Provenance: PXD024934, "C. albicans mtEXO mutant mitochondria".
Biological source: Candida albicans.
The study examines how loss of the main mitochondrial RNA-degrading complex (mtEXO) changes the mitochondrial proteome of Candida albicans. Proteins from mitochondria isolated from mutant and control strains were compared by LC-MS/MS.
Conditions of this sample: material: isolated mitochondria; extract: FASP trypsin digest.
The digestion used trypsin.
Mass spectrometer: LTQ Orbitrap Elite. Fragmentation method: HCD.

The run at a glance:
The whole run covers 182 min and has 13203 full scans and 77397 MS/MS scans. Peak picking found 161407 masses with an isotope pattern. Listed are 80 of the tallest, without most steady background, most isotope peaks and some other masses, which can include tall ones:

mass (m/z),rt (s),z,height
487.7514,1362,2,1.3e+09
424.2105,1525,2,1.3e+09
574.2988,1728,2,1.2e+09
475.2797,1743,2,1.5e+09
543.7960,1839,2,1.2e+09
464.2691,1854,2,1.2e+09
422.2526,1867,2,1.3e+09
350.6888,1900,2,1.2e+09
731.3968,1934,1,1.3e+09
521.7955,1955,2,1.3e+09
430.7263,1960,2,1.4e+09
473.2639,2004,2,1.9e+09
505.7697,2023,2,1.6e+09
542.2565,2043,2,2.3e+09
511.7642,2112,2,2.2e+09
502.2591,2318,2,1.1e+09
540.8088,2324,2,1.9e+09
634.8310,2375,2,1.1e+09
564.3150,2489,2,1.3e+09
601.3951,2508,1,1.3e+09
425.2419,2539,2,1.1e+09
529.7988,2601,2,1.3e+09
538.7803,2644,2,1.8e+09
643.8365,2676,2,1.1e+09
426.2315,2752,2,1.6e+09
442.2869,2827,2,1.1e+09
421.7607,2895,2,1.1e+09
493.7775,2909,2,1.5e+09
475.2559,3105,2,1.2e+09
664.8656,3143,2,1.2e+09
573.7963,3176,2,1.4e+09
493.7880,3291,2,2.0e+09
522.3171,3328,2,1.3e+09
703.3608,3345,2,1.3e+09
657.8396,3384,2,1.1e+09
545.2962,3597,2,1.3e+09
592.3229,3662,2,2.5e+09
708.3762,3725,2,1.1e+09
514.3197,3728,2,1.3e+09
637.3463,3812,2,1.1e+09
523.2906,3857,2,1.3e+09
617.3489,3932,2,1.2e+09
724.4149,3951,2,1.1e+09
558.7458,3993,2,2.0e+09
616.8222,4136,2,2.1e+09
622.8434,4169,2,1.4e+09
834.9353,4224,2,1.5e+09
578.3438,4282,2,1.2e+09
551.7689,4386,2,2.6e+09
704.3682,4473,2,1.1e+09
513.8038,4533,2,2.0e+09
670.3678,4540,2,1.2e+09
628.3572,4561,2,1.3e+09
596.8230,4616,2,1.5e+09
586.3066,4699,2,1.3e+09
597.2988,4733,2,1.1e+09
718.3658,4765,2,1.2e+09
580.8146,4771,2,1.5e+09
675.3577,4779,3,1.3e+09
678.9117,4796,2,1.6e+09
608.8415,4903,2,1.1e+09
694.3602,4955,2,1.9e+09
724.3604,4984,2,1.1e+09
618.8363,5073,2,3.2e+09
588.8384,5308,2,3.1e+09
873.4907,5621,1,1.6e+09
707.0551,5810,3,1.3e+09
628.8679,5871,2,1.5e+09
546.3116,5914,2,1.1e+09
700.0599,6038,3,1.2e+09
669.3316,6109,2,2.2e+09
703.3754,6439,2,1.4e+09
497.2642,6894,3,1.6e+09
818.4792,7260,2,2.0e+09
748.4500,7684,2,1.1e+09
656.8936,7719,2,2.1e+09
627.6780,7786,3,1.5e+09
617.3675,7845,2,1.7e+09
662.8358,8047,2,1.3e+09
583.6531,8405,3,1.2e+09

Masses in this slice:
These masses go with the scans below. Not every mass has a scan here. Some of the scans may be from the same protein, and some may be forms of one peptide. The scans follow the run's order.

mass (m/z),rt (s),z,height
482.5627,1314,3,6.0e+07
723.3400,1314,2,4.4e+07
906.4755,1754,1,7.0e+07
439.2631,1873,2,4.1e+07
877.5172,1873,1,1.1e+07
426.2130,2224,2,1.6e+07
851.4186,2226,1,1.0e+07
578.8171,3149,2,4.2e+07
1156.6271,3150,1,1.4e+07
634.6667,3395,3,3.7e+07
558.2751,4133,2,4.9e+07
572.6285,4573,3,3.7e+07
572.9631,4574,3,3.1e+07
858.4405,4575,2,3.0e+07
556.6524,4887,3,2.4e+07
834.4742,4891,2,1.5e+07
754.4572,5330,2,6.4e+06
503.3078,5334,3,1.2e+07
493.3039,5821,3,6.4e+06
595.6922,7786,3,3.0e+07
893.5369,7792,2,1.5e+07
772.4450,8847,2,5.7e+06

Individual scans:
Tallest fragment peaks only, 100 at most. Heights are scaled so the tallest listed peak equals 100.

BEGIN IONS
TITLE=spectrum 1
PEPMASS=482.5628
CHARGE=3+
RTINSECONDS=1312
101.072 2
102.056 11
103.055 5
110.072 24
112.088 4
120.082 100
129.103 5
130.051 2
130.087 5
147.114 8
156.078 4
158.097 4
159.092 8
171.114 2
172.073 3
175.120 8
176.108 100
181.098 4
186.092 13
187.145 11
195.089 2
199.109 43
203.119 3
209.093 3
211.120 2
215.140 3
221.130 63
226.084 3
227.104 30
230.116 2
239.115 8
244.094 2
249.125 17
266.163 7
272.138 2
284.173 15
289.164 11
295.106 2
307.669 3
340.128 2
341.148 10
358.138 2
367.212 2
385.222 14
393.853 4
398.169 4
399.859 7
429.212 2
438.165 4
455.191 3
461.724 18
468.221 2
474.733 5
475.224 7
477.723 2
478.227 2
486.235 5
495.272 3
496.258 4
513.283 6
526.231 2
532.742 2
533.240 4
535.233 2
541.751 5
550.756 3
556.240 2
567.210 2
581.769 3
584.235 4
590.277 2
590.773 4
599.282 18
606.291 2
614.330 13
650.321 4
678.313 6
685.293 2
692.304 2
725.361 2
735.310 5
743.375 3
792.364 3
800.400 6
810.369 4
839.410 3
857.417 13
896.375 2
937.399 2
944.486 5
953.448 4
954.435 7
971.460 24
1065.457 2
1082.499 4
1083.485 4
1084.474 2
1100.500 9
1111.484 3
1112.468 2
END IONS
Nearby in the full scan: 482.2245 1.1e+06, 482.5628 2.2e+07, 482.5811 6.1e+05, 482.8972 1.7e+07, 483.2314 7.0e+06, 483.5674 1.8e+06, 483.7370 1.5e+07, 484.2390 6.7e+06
Peptide: FTPENGGETQTHK [0.99]
From: Isocitrate dehydrogenase [NADP] (IDP1, A0A1D8PHH7)
Matched peaks: 147.114 is y1, 284.173 is y2, 385.222 is y3, 513.283 is y4, 614.330 is y5, 307.669 is y5++, 743.375 is y6, 800.400 is y7, 857.417 is y8, 429.212 is y8++, 971.460 is y9, 486.235 is y9++, 1100.500 is y10, 550.756 is y10++, 599.282 is y11++, 399.859 is y11+++, 249.125 is b2, 475.224 is b4, 129.103 is y1-H2O, 130.087 is y1-NH3, 266.163 is y2-H2O, 367.212 is y3-H2O, 495.272 is y4-H2O, 496.258 is y4-NH3, 725.361 is y6-H2O, 839.410 is y8-H2O, 953.448 is y9-H2O, 954.435 is y9-NH3, 477.723 is y9-NH3++, 1082.499 is y10-H2O, 1083.485 is y10-NH3, 541.751 is y10-H2O++, 590.277 is y11-H2O++, 590.773 is y11-NH3++, 685.293 is b7-H2O, 221.130 is a2, 171.114 is internal TP-CO, 172.073 is internal NG, 181.098 is internal TP-H2O, 199.109 is internal TP, 209.093 is internal PE-H2O, 211.120 is internal TH-CO, 226.084 is internal EN-H2O, 227.104 is internal PE, 230.116 is internal TQ, 239.115 is internal TH, 244.094 is internal EN, 341.148 is internal PEN, 358.138 is internal ENGG, 398.169 is internal PENG, 455.191 is internal PENGG, 468.221 is internal TQTH, 584.235 is internal PENGGE, 101.072 is Imm-Q, 102.056 is Imm-E, 110.072 is Imm-H, 120.082 is Imm-F, 478.227 is y9-NH3++ isotope

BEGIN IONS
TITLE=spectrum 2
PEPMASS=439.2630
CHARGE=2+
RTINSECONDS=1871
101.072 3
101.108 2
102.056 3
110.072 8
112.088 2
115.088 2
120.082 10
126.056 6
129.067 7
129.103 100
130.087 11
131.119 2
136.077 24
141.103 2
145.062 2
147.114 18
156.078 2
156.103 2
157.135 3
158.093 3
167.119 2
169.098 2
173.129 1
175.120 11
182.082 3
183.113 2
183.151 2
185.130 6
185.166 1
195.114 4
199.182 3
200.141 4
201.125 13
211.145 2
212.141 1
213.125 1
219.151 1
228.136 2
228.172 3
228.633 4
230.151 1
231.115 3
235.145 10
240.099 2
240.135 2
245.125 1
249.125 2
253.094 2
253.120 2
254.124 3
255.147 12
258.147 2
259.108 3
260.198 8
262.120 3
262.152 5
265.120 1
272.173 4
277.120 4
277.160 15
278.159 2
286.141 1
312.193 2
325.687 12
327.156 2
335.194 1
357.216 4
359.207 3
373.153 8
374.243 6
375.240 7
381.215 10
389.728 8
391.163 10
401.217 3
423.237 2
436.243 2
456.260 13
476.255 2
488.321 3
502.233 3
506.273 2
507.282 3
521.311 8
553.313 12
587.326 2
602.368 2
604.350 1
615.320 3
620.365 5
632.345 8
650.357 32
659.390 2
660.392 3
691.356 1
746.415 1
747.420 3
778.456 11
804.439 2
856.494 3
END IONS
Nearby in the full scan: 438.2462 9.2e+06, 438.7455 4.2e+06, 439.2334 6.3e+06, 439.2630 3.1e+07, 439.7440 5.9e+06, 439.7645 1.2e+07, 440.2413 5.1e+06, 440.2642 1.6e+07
Peptide: VKEFNLK [0.99]
From: Isocitrate dehydrogenase [NADP] (IDP1, A0A1D8PHH7)
Matched peaks: 147.114 is y1, 260.198 is y2, 374.243 is y3, 521.311 is y4, 650.357 is y5, 778.456 is y6, 389.728 is y6++, 228.172 is b2, 357.216 is b3, 129.103 is y1-H2O, 130.087 is y1-NH3, 632.345 is y5-H2O, 381.215 is y6-NH3++, 211.145 is b2-NH3, 373.153 is internal EFN-H2O, 391.163 is internal EFN, 101.108 is Imm-K, 102.056 is Imm-E, 120.082 is Imm-F

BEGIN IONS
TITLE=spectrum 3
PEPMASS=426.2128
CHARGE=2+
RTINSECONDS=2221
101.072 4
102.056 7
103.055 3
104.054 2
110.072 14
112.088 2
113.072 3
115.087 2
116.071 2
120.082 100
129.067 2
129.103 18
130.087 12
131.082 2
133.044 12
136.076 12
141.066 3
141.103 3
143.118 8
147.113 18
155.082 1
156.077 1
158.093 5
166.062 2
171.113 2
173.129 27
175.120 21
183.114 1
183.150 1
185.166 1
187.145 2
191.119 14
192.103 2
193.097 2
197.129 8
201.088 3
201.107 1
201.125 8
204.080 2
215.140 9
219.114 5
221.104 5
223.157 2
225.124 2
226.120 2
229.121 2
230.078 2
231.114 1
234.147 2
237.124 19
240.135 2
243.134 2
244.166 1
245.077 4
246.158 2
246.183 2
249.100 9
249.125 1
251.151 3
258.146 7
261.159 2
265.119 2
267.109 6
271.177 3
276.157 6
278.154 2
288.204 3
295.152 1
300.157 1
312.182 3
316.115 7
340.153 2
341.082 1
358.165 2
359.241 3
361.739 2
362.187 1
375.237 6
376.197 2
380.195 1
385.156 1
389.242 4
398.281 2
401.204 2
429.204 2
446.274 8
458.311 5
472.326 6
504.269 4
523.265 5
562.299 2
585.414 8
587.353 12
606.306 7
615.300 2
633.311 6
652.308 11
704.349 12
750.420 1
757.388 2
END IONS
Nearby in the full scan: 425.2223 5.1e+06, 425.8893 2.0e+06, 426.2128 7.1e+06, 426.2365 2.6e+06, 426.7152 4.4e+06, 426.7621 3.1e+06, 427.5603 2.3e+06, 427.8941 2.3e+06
Peptide: FAEDLEK [0.99]
From: a variant or close relative of Isocitrate dehydrogenase [NADP] (IDP1, A0A1D8PHH7)
Matched peaks: 147.113 is y1, 276.157 is y2, 389.242 is y3, 504.269 is y4, 633.311 is y5, 704.349 is y6, 219.114 is b2, 129.103 is y1-H2O, 130.087 is y1-NH3, 258.146 is y2-H2O, 615.300 is y5-H2O, 191.119 is a2, 316.115 is internal AED, 340.153 is internal EDL-H2O, 358.165 is internal EDL, 102.056 is Imm-E, 120.082 is Imm-F
Probable second peptide in the scan: EHLLLAR (2+, m/z 426.26): 175.120 is y1, 246.158 is y2, 267.109 is b2, 359.241 is y3, 380.195 is b3, 472.326 is y4, 585.414 is y5

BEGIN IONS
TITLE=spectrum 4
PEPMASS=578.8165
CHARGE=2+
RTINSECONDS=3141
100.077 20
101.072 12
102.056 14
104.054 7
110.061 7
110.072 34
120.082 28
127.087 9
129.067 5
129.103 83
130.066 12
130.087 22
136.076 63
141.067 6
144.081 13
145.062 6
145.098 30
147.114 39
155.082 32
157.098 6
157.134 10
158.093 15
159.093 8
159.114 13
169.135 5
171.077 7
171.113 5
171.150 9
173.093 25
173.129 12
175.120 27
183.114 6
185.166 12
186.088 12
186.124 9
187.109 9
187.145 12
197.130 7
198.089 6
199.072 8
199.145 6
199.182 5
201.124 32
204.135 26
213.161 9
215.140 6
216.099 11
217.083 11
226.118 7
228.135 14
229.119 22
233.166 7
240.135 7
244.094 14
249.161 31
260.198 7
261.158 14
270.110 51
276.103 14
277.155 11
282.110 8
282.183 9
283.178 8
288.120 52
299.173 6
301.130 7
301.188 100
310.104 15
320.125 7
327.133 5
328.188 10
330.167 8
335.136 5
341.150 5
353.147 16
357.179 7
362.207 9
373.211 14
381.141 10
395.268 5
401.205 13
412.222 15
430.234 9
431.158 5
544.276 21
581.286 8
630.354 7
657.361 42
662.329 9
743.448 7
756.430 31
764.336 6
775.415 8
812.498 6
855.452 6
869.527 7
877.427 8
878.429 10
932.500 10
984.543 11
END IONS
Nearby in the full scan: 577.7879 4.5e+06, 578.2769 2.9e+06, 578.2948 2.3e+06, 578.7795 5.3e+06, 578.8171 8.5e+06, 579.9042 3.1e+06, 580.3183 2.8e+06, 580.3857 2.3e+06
Peptide: ATDLVINEPGK [0.99]
From: Isocitrate dehydrogenase [NADP] (IDP1, A0A1D8PHH7)
Matched peaks: 147.114 is y1, 204.135 is y2, 301.188 is y3, 430.234 is y4, 544.276 is y5, 657.361 is y6, 756.430 is y7, 984.543 is y9, 173.093 is b2, 288.120 is b3, 401.205 is b4, 129.103 is y1-H2O, 130.087 is y1-NH3, 186.124 is y2-H2O, 187.109 is y2-NH3, 283.178 is y3-H2O, 412.222 is y4-H2O, 155.082 is b2-H2O, 270.110 is b3-H2O, 145.098 is a2, 373.211 is a4, 328.188 is internal DLV, 330.167 is internal TDL, 341.150 is internal NEP, 357.179 is internal INE, 102.056 is Imm-E

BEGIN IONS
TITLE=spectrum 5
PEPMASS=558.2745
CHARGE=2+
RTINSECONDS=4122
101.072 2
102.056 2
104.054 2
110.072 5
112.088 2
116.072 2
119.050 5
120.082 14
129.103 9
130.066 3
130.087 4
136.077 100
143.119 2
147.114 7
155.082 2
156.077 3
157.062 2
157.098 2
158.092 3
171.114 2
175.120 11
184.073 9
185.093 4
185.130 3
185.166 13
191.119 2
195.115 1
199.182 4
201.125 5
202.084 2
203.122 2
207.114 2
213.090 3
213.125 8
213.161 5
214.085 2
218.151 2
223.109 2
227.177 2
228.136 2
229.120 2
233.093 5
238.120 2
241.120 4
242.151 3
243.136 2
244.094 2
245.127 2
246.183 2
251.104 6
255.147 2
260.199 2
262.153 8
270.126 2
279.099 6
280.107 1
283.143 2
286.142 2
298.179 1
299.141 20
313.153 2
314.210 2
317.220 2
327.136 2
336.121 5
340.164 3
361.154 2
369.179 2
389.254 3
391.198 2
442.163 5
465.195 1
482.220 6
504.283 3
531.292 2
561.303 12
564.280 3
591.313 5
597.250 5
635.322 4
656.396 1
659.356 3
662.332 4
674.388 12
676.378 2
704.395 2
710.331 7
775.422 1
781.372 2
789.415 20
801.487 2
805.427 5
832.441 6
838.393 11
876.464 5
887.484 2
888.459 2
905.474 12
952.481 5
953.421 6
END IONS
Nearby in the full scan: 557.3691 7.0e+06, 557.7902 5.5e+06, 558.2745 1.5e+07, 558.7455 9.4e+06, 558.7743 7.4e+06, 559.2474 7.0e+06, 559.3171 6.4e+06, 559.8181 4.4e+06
Peptide: YYDLGIESR [0.99]
From: Isocitrate dehydrogenase [NADP] (IDP1, A0A1D8PHH7)
Matched peaks: 175.120 is y1, 262.153 is y2, 391.198 is y3, 504.283 is y4, 561.303 is y5, 674.388 is y6, 789.415 is y7, 952.481 is y8, 327.136 is b2, 442.163 is b3, 158.092 is y1-NH3, 245.127 is y2-NH3, 299.141 is a2, 143.119 is internal LG-CO, 171.114 is internal LG, 201.125 is internal DL-CO, 229.120 is internal DL, 243.136 is internal IE, 286.142 is internal DLG, 102.056 is Imm-E, 112.088 is Imm-R-NH3, 136.077 is Imm-Y
Probable second peptide in the scan: YDGALDC(+57.02)FR (2+, m/z 558.75): 279.099 is b2, 336.121 is b3, 482.220 is y3, 597.250 is y4, 710.331 is y5, 781.372 is y6, 838.393 is y7, 953.421 is y8

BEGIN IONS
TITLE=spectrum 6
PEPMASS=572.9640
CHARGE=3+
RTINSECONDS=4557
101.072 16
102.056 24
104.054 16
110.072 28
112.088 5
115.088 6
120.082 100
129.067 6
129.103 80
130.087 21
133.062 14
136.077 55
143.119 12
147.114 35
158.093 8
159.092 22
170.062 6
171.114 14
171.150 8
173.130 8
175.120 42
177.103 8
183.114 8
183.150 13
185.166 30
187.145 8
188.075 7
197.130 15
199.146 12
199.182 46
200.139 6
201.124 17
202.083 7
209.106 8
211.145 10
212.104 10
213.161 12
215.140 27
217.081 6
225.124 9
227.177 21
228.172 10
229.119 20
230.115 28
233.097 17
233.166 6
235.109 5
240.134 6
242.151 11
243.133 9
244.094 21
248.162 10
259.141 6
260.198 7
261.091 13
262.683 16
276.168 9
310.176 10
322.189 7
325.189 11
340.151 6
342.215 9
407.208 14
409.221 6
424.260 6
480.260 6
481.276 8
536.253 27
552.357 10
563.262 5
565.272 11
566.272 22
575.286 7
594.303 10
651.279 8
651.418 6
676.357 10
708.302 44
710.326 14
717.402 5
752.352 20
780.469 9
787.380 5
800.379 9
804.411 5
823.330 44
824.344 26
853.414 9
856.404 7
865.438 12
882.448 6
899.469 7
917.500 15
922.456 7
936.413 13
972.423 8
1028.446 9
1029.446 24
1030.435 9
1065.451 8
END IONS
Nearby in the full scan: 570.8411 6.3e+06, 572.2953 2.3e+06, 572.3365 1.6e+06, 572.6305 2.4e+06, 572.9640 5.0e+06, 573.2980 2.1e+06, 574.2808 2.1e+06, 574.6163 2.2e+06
Peptide: VKNPIVELDGDEMTR at M+1 [0.99]
From: Isocitrate dehydrogenase [NADP] (IDP1, A0A1D8PHH7)
Matched peaks: 175.120 is y1, 276.168 is y2, 407.208 is y3, 536.253 is y4, 651.279 is y5, 708.302 is y6, 823.330 is y7, 936.413 is y8, 1065.451 is y9, 228.172 is b2, 342.215 is b3, 552.357 is b5, 651.418 is b6, 780.469 is b7, 158.093 is y1-NH3, 259.141 is y2-NH3, 211.145 is b2-NH3, 325.189 is b3-NH3, 424.260 is internal NPIV, 102.056 is Imm-E, 104.054 is Imm-M, 112.088 is Imm-R-NH3

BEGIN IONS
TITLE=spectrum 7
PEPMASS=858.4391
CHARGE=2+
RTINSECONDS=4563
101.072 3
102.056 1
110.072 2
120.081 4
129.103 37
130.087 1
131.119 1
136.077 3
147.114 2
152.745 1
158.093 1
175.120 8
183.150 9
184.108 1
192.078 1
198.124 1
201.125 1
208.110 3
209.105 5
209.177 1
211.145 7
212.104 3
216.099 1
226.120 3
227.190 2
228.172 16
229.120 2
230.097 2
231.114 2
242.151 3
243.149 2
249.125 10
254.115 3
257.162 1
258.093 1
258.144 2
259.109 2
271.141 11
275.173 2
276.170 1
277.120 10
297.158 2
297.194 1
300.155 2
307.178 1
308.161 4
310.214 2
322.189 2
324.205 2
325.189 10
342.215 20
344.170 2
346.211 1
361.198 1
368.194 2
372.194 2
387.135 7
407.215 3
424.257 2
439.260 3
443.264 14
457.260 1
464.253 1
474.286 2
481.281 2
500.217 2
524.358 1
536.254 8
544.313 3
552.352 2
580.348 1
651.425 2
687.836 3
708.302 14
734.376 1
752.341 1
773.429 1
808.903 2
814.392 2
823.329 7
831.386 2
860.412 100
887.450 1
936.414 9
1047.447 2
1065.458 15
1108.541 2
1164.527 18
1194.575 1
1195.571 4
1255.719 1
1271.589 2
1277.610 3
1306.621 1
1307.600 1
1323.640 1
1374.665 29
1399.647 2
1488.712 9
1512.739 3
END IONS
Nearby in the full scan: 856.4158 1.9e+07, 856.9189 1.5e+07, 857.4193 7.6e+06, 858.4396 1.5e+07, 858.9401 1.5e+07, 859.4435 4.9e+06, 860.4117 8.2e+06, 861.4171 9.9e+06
Peptide: VKNPIVELDGDEMTR [0.99]
From: Isocitrate dehydrogenase [NADP] (IDP1, A0A1D8PHH7)
Matched peaks: 175.120 is y1, 276.170 is y2, 536.254 is y4, 708.302 is y6, 823.329 is y7, 936.414 is y8, 1065.458 is y9, 1164.527 is y10, 1277.610 is y11, 1374.665 is y12, 687.836 is y12++, 1488.712 is y13, 808.903 is y14++, 228.172 is b2, 342.215 is b3, 552.352 is b5, 651.425 is b6, 158.093 is y1-NH3, 1047.447 is y9-H2O, 211.145 is b2-NH3, 324.205 is b3-H2O, 325.189 is b3-NH3, 524.358 is a5, 310.214 is internal PIV, 424.257 is internal NPIV, 439.260 is internal PIVE, 102.056 is Imm-E

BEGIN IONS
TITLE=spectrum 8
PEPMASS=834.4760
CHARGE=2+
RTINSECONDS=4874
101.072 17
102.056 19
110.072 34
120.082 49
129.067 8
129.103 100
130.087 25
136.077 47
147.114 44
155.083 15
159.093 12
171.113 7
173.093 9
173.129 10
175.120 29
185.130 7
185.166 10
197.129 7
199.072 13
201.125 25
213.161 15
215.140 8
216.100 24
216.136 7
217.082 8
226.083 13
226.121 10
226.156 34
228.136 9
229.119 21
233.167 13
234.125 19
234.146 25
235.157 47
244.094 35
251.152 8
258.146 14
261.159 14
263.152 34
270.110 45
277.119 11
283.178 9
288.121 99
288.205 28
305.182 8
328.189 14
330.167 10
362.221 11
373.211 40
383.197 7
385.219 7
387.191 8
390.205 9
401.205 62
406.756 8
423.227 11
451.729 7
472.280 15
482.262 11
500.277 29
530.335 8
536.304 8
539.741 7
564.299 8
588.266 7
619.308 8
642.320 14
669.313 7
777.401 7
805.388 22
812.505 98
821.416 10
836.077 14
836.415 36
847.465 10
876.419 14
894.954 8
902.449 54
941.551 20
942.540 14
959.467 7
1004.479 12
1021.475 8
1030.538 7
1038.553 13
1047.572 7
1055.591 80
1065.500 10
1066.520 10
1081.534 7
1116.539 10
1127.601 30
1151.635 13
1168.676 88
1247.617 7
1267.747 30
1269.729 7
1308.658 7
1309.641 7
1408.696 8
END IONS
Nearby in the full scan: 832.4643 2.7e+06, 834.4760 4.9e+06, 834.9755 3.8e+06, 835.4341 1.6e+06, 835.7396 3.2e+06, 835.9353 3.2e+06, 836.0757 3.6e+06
Against scan 4, the neutral mass is about 511.32 Da heavier. Shared peaks include that scan's b2, b3 and b4. Shifted by that mass: scan 4's y3 to 812.505 (y7 here), y4 to 941.551 (y8 here), y5 to 1055.591 (y9 here), y6 to 1168.676 (y10 here), y7 to 1267.747 (y11 here).
Peptide: ATDLVINEPGKLELR [0.99]
From: Isocitrate dehydrogenase [NADP] (IDP1, A0A1D8PHH7)
Matched peaks: 175.120 is y1, 288.205 is y2, 530.335 is y4, 812.505 is y7, 406.756 is y7++, 941.551 is y8, 1055.591 is y9, 1168.676 is y10, 1267.747 is y11, 173.093 is b2, 288.121 is b3, 401.205 is b4, 500.277 is b5, 155.083 is b2-H2O, 270.110 is b3-H2O, 383.197 is b4-H2O, 482.262 is b5-H2O, 373.211 is a4, 472.280 is a5, 283.178 is internal PGK, 328.189 is internal DLV, 330.167 is internal TDL, 102.056 is Imm-E

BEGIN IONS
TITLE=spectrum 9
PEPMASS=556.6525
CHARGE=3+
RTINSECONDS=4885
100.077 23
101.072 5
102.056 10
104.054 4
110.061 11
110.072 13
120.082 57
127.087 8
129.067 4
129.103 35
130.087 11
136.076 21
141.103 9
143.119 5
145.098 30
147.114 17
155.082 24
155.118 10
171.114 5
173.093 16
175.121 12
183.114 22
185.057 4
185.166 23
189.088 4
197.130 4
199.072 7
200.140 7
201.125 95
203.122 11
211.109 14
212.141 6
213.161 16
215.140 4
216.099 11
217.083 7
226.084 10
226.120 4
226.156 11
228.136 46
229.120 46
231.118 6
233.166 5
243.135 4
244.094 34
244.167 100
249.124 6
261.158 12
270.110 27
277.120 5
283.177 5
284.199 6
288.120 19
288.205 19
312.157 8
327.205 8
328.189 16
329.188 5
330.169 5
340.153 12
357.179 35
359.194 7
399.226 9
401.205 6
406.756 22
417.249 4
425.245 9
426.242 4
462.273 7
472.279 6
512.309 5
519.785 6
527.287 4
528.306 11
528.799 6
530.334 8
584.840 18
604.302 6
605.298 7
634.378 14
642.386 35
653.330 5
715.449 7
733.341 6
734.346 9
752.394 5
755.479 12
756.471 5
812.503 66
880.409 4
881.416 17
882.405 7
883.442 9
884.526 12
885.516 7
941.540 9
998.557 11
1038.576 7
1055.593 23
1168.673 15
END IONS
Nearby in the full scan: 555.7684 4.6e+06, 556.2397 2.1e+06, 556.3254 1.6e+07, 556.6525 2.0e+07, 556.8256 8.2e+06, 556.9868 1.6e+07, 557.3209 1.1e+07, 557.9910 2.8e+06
Same neutral mass as scan 8, in a different charge state and at about the same time. Recurring here: scan 8's y1, y2, y4, y7, y7++, y8, y9 and y10.
Peptide: ATDLVINEPGKLELR [0.99]
From: Isocitrate dehydrogenase [NADP] (IDP1, A0A1D8PHH7)
Matched peaks: 175.121 is y1, 288.205 is y2, 417.249 is y3, 530.334 is y4, 715.449 is y6, 812.503 is y7, 406.756 is y7++, 941.540 is y8, 1055.593 is y9, 1168.673 is y10, 584.840 is y10++, 634.378 is y11++, 173.093 is b2, 288.120 is b3, 401.205 is b4, 462.273 is y8-H2O++, 519.785 is y9-NH3++, 155.082 is b2-H2O, 270.110 is b3-H2O, 145.098 is a2, 283.177 is internal PGK, 312.157 is internal TDL-H2O, 327.205 is internal VIN, 328.189 is internal DLV, 330.169 is internal TDL, 357.179 is internal INE, 102.056 is Imm-E

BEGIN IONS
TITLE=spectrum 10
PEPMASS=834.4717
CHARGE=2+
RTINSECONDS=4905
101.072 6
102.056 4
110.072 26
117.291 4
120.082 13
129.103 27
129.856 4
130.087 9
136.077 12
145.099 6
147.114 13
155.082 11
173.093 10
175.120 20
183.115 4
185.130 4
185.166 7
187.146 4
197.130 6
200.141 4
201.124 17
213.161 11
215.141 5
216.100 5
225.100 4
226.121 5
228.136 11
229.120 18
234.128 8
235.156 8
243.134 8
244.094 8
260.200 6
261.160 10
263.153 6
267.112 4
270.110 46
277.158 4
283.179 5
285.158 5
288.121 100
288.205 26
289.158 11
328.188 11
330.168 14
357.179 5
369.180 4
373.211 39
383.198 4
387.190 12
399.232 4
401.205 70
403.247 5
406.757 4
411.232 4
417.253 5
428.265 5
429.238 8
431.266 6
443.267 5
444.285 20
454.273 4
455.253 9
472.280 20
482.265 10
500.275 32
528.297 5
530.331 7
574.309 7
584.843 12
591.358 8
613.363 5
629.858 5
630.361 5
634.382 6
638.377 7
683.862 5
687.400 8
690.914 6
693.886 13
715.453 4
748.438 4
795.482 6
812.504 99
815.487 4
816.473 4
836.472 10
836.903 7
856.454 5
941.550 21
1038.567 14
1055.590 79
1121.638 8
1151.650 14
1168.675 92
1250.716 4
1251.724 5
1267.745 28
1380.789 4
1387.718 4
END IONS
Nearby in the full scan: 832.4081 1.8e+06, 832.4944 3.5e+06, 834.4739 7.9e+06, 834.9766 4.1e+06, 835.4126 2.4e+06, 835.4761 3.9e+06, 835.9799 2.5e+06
Same neutral mass as scan 9, in a different charge state and at about the same time. Recurring here: that scan's y6, y7, y7++, y8, y9, y10, y10++ and y11++.
Peptide: ATDLVINEPGKLELR [0.99]
From: Isocitrate dehydrogenase [NADP] (IDP1, A0A1D8PHH7)
Matched peaks: 175.120 is y1, 288.205 is y2, 417.253 is y3, 530.331 is y4, 715.453 is y6, 812.504 is y7, 406.757 is y7++, 941.550 is y8, 1055.590 is y9, 528.297 is y9++, 1168.675 is y10, 584.843 is y10++, 1267.745 is y11, 634.382 is y11++, 690.914 is y12++, 748.438 is y13++, 173.093 is b2, 288.121 is b3, 401.205 is b4, 500.275 is b5, 613.363 is b6, 856.454 is b8, 399.232 is y3-H2O, 795.482 is y7-NH3, 1038.567 is y9-NH3, 1151.650 is y10-NH3, 1250.716 is y11-NH3, 155.082 is b2-H2O, 270.110 is b3-H2O, 383.198 is b4-H2O, 482.265 is b5-H2O, 145.099 is a2, 373.211 is a4, 472.280 is a5, 185.166 is internal LV-CO, 200.141 is internal IN-CO, 201.124 is internal DL-CO, 213.161 is internal LV, 215.141 is internal LE-CO, 216.100 is internal NE-CO, 228.136 is internal IN, 229.120 is internal DL, 243.134 is internal LE, 244.094 is internal NE, 283.179 is internal PGK, 328.188 is internal DLV, 330.168 is internal TDL, 357.179 is internal INE, 429.238 is internal TDLV, 102.056 is Imm-E, 1251.724 is y11-NH3 isotope

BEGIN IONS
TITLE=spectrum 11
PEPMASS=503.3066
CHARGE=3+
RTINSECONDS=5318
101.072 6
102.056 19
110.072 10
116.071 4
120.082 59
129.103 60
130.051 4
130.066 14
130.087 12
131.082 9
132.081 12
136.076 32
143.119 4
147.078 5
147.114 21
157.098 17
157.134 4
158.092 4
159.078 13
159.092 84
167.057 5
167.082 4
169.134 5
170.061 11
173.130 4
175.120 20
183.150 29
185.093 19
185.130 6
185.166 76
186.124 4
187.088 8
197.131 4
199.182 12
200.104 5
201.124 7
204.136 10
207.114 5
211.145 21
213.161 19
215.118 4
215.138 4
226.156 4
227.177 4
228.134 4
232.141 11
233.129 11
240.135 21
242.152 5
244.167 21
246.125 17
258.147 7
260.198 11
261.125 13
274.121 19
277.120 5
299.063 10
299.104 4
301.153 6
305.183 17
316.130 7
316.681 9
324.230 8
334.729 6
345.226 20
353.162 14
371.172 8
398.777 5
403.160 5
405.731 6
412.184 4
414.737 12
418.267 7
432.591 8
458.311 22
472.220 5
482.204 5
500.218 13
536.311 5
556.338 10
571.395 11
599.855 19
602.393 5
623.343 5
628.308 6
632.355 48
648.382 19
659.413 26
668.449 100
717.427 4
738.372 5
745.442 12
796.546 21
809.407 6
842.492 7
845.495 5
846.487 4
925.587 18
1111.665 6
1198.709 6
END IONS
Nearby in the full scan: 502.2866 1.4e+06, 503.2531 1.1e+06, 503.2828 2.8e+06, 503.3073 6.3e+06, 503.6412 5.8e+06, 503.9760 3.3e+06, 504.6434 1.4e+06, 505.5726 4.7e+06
Peptide: IVPSWEKPIIIGR [0.99]
From: a variant or close relative of Isocitrate dehydrogenase [NADP] (IDP1, A0A1D8PHH7)
Matched peaks: 175.120 is y1, 232.141 is y2, 345.226 is y3, 458.311 is y4, 571.395 is y5, 668.449 is y6, 334.729 is y6++, 796.546 is y7, 398.777 is y7++, 925.587 is y8, 1111.665 is y9, 556.338 is y9++, 1198.709 is y10, 599.855 is y10++, 648.382 is y11++, 432.591 is y11+++, 213.161 is b2, 158.092 is y1-NH3, 215.118 is y2-NH3, 185.166 is a2, 324.230 is internal PII, 353.162 is internal PSW-H2O, 371.172 is internal PSW, 500.218 is internal PSWE, 628.308 is internal PSWEK, 102.056 is Imm-E, 159.092 is Imm-W

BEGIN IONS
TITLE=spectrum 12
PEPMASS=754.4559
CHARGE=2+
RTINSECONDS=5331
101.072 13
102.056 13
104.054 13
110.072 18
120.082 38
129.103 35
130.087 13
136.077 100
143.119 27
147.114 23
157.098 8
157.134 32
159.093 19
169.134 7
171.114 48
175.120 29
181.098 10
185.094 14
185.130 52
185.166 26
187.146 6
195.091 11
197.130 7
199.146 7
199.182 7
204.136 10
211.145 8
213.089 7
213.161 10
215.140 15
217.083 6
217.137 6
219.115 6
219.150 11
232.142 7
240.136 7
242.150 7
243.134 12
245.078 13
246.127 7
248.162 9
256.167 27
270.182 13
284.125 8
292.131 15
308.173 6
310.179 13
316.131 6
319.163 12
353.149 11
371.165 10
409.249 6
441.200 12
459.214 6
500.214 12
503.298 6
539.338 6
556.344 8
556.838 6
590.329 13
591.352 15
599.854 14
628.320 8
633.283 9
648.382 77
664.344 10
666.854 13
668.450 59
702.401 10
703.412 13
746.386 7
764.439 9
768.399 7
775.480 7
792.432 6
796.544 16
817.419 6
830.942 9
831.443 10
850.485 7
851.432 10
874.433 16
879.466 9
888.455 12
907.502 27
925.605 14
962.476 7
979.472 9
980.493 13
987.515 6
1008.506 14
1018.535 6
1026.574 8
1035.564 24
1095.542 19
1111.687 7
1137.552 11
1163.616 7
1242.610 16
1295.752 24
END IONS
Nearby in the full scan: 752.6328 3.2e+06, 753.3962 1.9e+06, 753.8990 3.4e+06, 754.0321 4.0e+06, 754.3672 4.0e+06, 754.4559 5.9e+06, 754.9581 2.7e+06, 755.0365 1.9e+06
Same neutral mass as scan 11, at another charge and at about the same time. Shared peaks include that scan's b2, y1, y2, y6, y7, y9++, y10++ and y11++.
Peptide: IVPSWEKPIIIGR [0.99]
From: a variant or close relative of Isocitrate dehydrogenase [NADP] (IDP1, A0A1D8PHH7)
Matched peaks: 175.120 is y1, 232.142 is y2, 668.450 is y6, 796.544 is y7, 556.344 is y9++, 599.854 is y10++, 1295.752 is y11, 648.382 is y11++, 213.161 is b2, 185.166 is a2, 102.056 is Imm-E, 159.093 is Imm-W
Probable second peptide in the scan: LAALETDSNPFVTK (2+, m/z 753.40): 147.114 is y1, 185.130 is b2, 248.162 is y2, 256.167 is b3, 591.352 is y5, 792.432 is y7, 1008.506 is y9, 1137.552 is y10

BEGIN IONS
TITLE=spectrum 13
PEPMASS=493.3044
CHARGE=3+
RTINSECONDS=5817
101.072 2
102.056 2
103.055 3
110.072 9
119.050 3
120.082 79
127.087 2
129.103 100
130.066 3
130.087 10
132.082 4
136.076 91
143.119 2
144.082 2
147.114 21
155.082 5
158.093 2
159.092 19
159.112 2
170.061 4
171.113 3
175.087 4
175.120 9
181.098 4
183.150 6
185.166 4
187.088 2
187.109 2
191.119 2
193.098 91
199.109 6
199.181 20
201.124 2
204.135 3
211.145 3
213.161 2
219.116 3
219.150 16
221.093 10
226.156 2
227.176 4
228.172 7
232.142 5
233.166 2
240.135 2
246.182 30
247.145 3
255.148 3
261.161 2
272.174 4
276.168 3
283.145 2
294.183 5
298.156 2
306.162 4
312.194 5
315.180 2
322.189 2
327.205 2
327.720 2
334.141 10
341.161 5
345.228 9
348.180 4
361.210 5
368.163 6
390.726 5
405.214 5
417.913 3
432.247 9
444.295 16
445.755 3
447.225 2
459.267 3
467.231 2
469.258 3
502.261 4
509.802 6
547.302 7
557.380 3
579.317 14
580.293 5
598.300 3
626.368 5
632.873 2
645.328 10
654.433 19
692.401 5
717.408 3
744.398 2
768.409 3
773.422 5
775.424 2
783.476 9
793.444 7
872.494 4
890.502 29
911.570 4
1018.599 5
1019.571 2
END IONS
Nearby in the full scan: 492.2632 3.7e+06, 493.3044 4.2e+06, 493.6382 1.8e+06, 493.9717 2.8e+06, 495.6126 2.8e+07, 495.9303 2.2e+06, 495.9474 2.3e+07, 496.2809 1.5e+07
Peptide: LIPGWKEPIVIGR [0.90]
From: Isocitrate dehydrogenase [NADP] (IDP1, A0A1D8PHH7)
Matched peaks: 175.120 is y1, 232.142 is y2, 345.228 is y3, 444.295 is y4, 557.380 is y5, 654.433 is y6, 327.720 is y6++, 783.476 is y7, 911.570 is y8, 626.368 is y11++, 417.913 is y11+++, 227.176 is b2, 158.093 is y1-NH3, 199.181 is a2, 102.056 is Imm-E, 159.092 is Imm-W

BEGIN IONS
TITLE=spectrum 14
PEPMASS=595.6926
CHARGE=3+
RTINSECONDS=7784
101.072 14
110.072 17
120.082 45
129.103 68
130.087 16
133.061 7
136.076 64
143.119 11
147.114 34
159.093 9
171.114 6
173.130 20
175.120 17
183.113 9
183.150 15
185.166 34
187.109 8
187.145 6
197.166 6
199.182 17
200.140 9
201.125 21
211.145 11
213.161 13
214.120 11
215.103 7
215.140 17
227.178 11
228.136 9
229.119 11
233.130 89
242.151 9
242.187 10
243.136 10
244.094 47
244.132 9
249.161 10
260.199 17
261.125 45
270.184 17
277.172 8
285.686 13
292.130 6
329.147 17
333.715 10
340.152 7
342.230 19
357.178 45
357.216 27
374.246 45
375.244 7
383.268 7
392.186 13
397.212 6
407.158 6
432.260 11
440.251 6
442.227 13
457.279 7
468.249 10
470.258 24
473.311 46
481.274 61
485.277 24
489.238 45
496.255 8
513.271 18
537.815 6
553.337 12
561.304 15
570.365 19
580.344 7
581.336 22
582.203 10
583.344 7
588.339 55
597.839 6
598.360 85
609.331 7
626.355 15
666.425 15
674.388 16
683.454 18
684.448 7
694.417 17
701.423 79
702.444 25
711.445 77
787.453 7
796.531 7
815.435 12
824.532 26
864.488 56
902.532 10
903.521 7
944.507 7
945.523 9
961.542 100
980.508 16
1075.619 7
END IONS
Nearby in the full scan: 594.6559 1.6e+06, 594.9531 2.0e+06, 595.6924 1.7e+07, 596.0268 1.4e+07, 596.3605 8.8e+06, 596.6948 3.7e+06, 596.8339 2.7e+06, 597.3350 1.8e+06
Peptide: IKDQLILPYLDVNLK [0.99]
From: Isocitrate dehydrogenase [NADP] (IDP1, A0A1D8PHH7)
Matched peaks: 147.114 is y1, 260.199 is y2, 374.246 is y3, 473.311 is y4, 588.339 is y5, 701.423 is y6, 864.488 is y7, 961.542 is y8, 481.274 is y8++, 537.815 is y9++, 242.187 is b2, 357.216 is b3, 485.277 is b4, 598.360 is b5, 711.445 is b6, 824.532 is b7, 129.103 is y1-H2O, 130.087 is y1-NH3, 944.507 is y8-NH3, 468.249 is b4-NH3, 580.344 is b5-H2O, 581.336 is b5-NH3, 694.417 is b6-NH3, 457.279 is a4, 570.365 is a5, 683.454 is a6, 796.531 is a7, 183.150 is internal LP-CO, 187.109 is internal DV-CO, 199.182 is internal LI-CO, 200.140 is internal NL-CO, 201.125 is internal LD-CO, 211.145 is internal LP, 214.120 is internal VN, 215.103 is internal DV, 227.178 is internal LI, 228.136 is internal NL, 229.119 is internal LD, 233.130 is internal PY-CO, 242.151 is internal QL, 244.094 is internal DQ, 244.132 is internal KD, 261.125 is internal PY, 329.147 is internal DVN, 357.178 is internal DQL, 392.186 is internal YLD, 489.238 is internal PYLD, 101.072 is Imm-Q, 136.076 is Imm-Y

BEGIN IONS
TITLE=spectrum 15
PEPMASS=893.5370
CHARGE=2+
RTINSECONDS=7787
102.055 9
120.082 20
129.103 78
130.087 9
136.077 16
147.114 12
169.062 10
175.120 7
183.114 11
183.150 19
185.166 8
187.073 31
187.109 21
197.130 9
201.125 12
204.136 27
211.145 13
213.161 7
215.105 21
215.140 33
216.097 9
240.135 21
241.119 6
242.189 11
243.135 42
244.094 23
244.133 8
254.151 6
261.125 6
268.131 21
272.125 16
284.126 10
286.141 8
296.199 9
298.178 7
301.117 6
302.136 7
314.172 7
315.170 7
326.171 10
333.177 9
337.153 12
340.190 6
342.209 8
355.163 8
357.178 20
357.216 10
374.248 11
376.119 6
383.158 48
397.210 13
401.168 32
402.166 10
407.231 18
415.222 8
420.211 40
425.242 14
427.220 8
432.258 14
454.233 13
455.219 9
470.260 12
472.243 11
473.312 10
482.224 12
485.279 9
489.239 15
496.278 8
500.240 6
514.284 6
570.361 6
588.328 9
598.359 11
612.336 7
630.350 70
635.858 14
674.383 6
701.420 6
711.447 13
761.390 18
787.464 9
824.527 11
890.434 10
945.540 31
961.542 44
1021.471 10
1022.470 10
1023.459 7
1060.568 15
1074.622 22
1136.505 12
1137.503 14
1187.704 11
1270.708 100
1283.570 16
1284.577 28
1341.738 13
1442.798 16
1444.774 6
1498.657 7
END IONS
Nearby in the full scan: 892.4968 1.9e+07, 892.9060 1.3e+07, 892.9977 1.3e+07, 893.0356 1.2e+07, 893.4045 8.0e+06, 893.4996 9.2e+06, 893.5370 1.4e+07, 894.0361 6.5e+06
Peptide: IKDQLILPYLDVNLK at M+1 [0.90]
From: Isocitrate dehydrogenase [NADP] (IDP1, A0A1D8PHH7)
Matched peaks: 147.114 is y1, 374.248 is y3, 473.312 is y4, 588.328 is y5, 701.420 is y6, 961.542 is y8, 1074.622 is y9, 1187.704 is y10, 242.189 is b2, 357.216 is b3, 485.279 is b4, 598.359 is b5, 711.447 is b6, 824.527 is b7, 129.103 is y1-H2O, 130.087 is y1-NH3, 340.190 is b3-NH3, 570.361 is a5, 136.077 is Imm-Y

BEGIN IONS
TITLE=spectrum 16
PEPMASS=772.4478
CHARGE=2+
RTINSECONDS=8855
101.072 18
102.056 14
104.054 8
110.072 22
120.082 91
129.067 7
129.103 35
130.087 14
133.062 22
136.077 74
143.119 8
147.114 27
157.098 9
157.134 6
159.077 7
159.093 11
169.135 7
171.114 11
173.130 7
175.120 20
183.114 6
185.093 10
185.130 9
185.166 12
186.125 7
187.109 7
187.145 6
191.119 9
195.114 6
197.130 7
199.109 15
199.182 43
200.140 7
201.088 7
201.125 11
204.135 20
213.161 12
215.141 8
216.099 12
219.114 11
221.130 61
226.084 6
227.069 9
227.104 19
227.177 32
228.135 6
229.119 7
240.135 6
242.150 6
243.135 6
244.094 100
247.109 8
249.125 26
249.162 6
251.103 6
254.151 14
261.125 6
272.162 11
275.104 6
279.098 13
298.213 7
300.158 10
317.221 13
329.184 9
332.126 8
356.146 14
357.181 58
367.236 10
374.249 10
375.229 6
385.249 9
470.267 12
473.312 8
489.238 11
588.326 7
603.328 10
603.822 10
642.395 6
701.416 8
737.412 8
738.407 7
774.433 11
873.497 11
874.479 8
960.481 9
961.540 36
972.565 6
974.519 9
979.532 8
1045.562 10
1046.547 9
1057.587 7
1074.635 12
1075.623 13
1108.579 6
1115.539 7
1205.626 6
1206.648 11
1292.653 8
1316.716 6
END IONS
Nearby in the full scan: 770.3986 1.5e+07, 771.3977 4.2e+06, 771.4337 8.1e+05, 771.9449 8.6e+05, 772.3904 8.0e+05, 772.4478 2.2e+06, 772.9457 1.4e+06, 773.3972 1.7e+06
Against scan 14, the neutral mass is about 241.17 Da lighter. The peaks in common include that scan's y1, y3, y4, y5, y6 and y8. Moved by the same mass: scan 14's b4 to 244.094 (b2 here), b5 to 357.181 (b3 here), b6 to 470.267 (b4 here).
Peptide: DQLILPYLDVNLK [0.99]
From: Isocitrate dehydrogenase [NADP] (IDP1, A0A1D8PHH7)
Matched peaks: 147.114 is y1, 374.249 is y3, 473.312 is y4, 588.326 is y5, 701.416 is y6, 961.540 is y8, 1074.635 is y9, 244.094 is b2, 357.181 is b3, 470.267 is b4, 129.103 is y1-H2O, 130.087 is y1-NH3, 1057.587 is y9-NH3, 642.395 is y11-NH3++, 226.084 is b2-H2O, 227.069 is b2-NH3, 216.099 is a2, 329.184 is a3, 489.238 is internal PYLD, 101.072 is Imm-Q, 136.077 is Imm-Y

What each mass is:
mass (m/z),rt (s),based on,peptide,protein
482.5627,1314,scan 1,FTPENGGETQTHK,IDP1
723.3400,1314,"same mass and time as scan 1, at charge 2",FTPENGGETQTHK,IDP1
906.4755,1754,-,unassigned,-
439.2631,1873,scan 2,VKEFNLK,IDP1
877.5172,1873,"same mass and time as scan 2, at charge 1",VKEFNLK,IDP1
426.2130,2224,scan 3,FAEDLEK,a variant or close relative of IDP1
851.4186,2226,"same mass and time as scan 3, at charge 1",FAEDLEK,a variant or close relative of IDP1
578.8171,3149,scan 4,ATDLVINEPGK,IDP1
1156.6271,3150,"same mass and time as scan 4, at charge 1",ATDLVINEPGK,IDP1
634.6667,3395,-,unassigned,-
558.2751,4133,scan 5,YYDLGIESR,IDP1
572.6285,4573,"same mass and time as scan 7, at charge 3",VKNPIVELDGDEMTR,IDP1
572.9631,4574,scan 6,VKNPIVELDGDEMTR at M+1,IDP1
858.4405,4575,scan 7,VKNPIVELDGDEMTR,IDP1
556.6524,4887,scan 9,ATDLVINEPGKLELR,IDP1
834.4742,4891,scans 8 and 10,ATDLVINEPGKLELR,IDP1
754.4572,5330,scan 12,IVPSWEKPIIIGR,a variant or close relative of IDP1
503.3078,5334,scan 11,IVPSWEKPIIIGR,a variant or close relative of IDP1
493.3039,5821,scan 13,LIPGWKEPIVIGR,IDP1
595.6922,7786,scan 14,IKDQLILPYLDVNLK,IDP1
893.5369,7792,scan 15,IKDQLILPYLDVNLK at M+1,IDP1
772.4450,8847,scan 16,DQLILPYLDVNLK,IDP1

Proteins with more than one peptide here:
- Scans 1, 2, 3, 4, 5, 6, 7, 8, 9, 10, 11, 12, 13, 14, 15 and 16: 11 peptides of Isocitrate dehydrogenase [NADP] (IDP1, A0A1D8PHH7) or of its close relatives.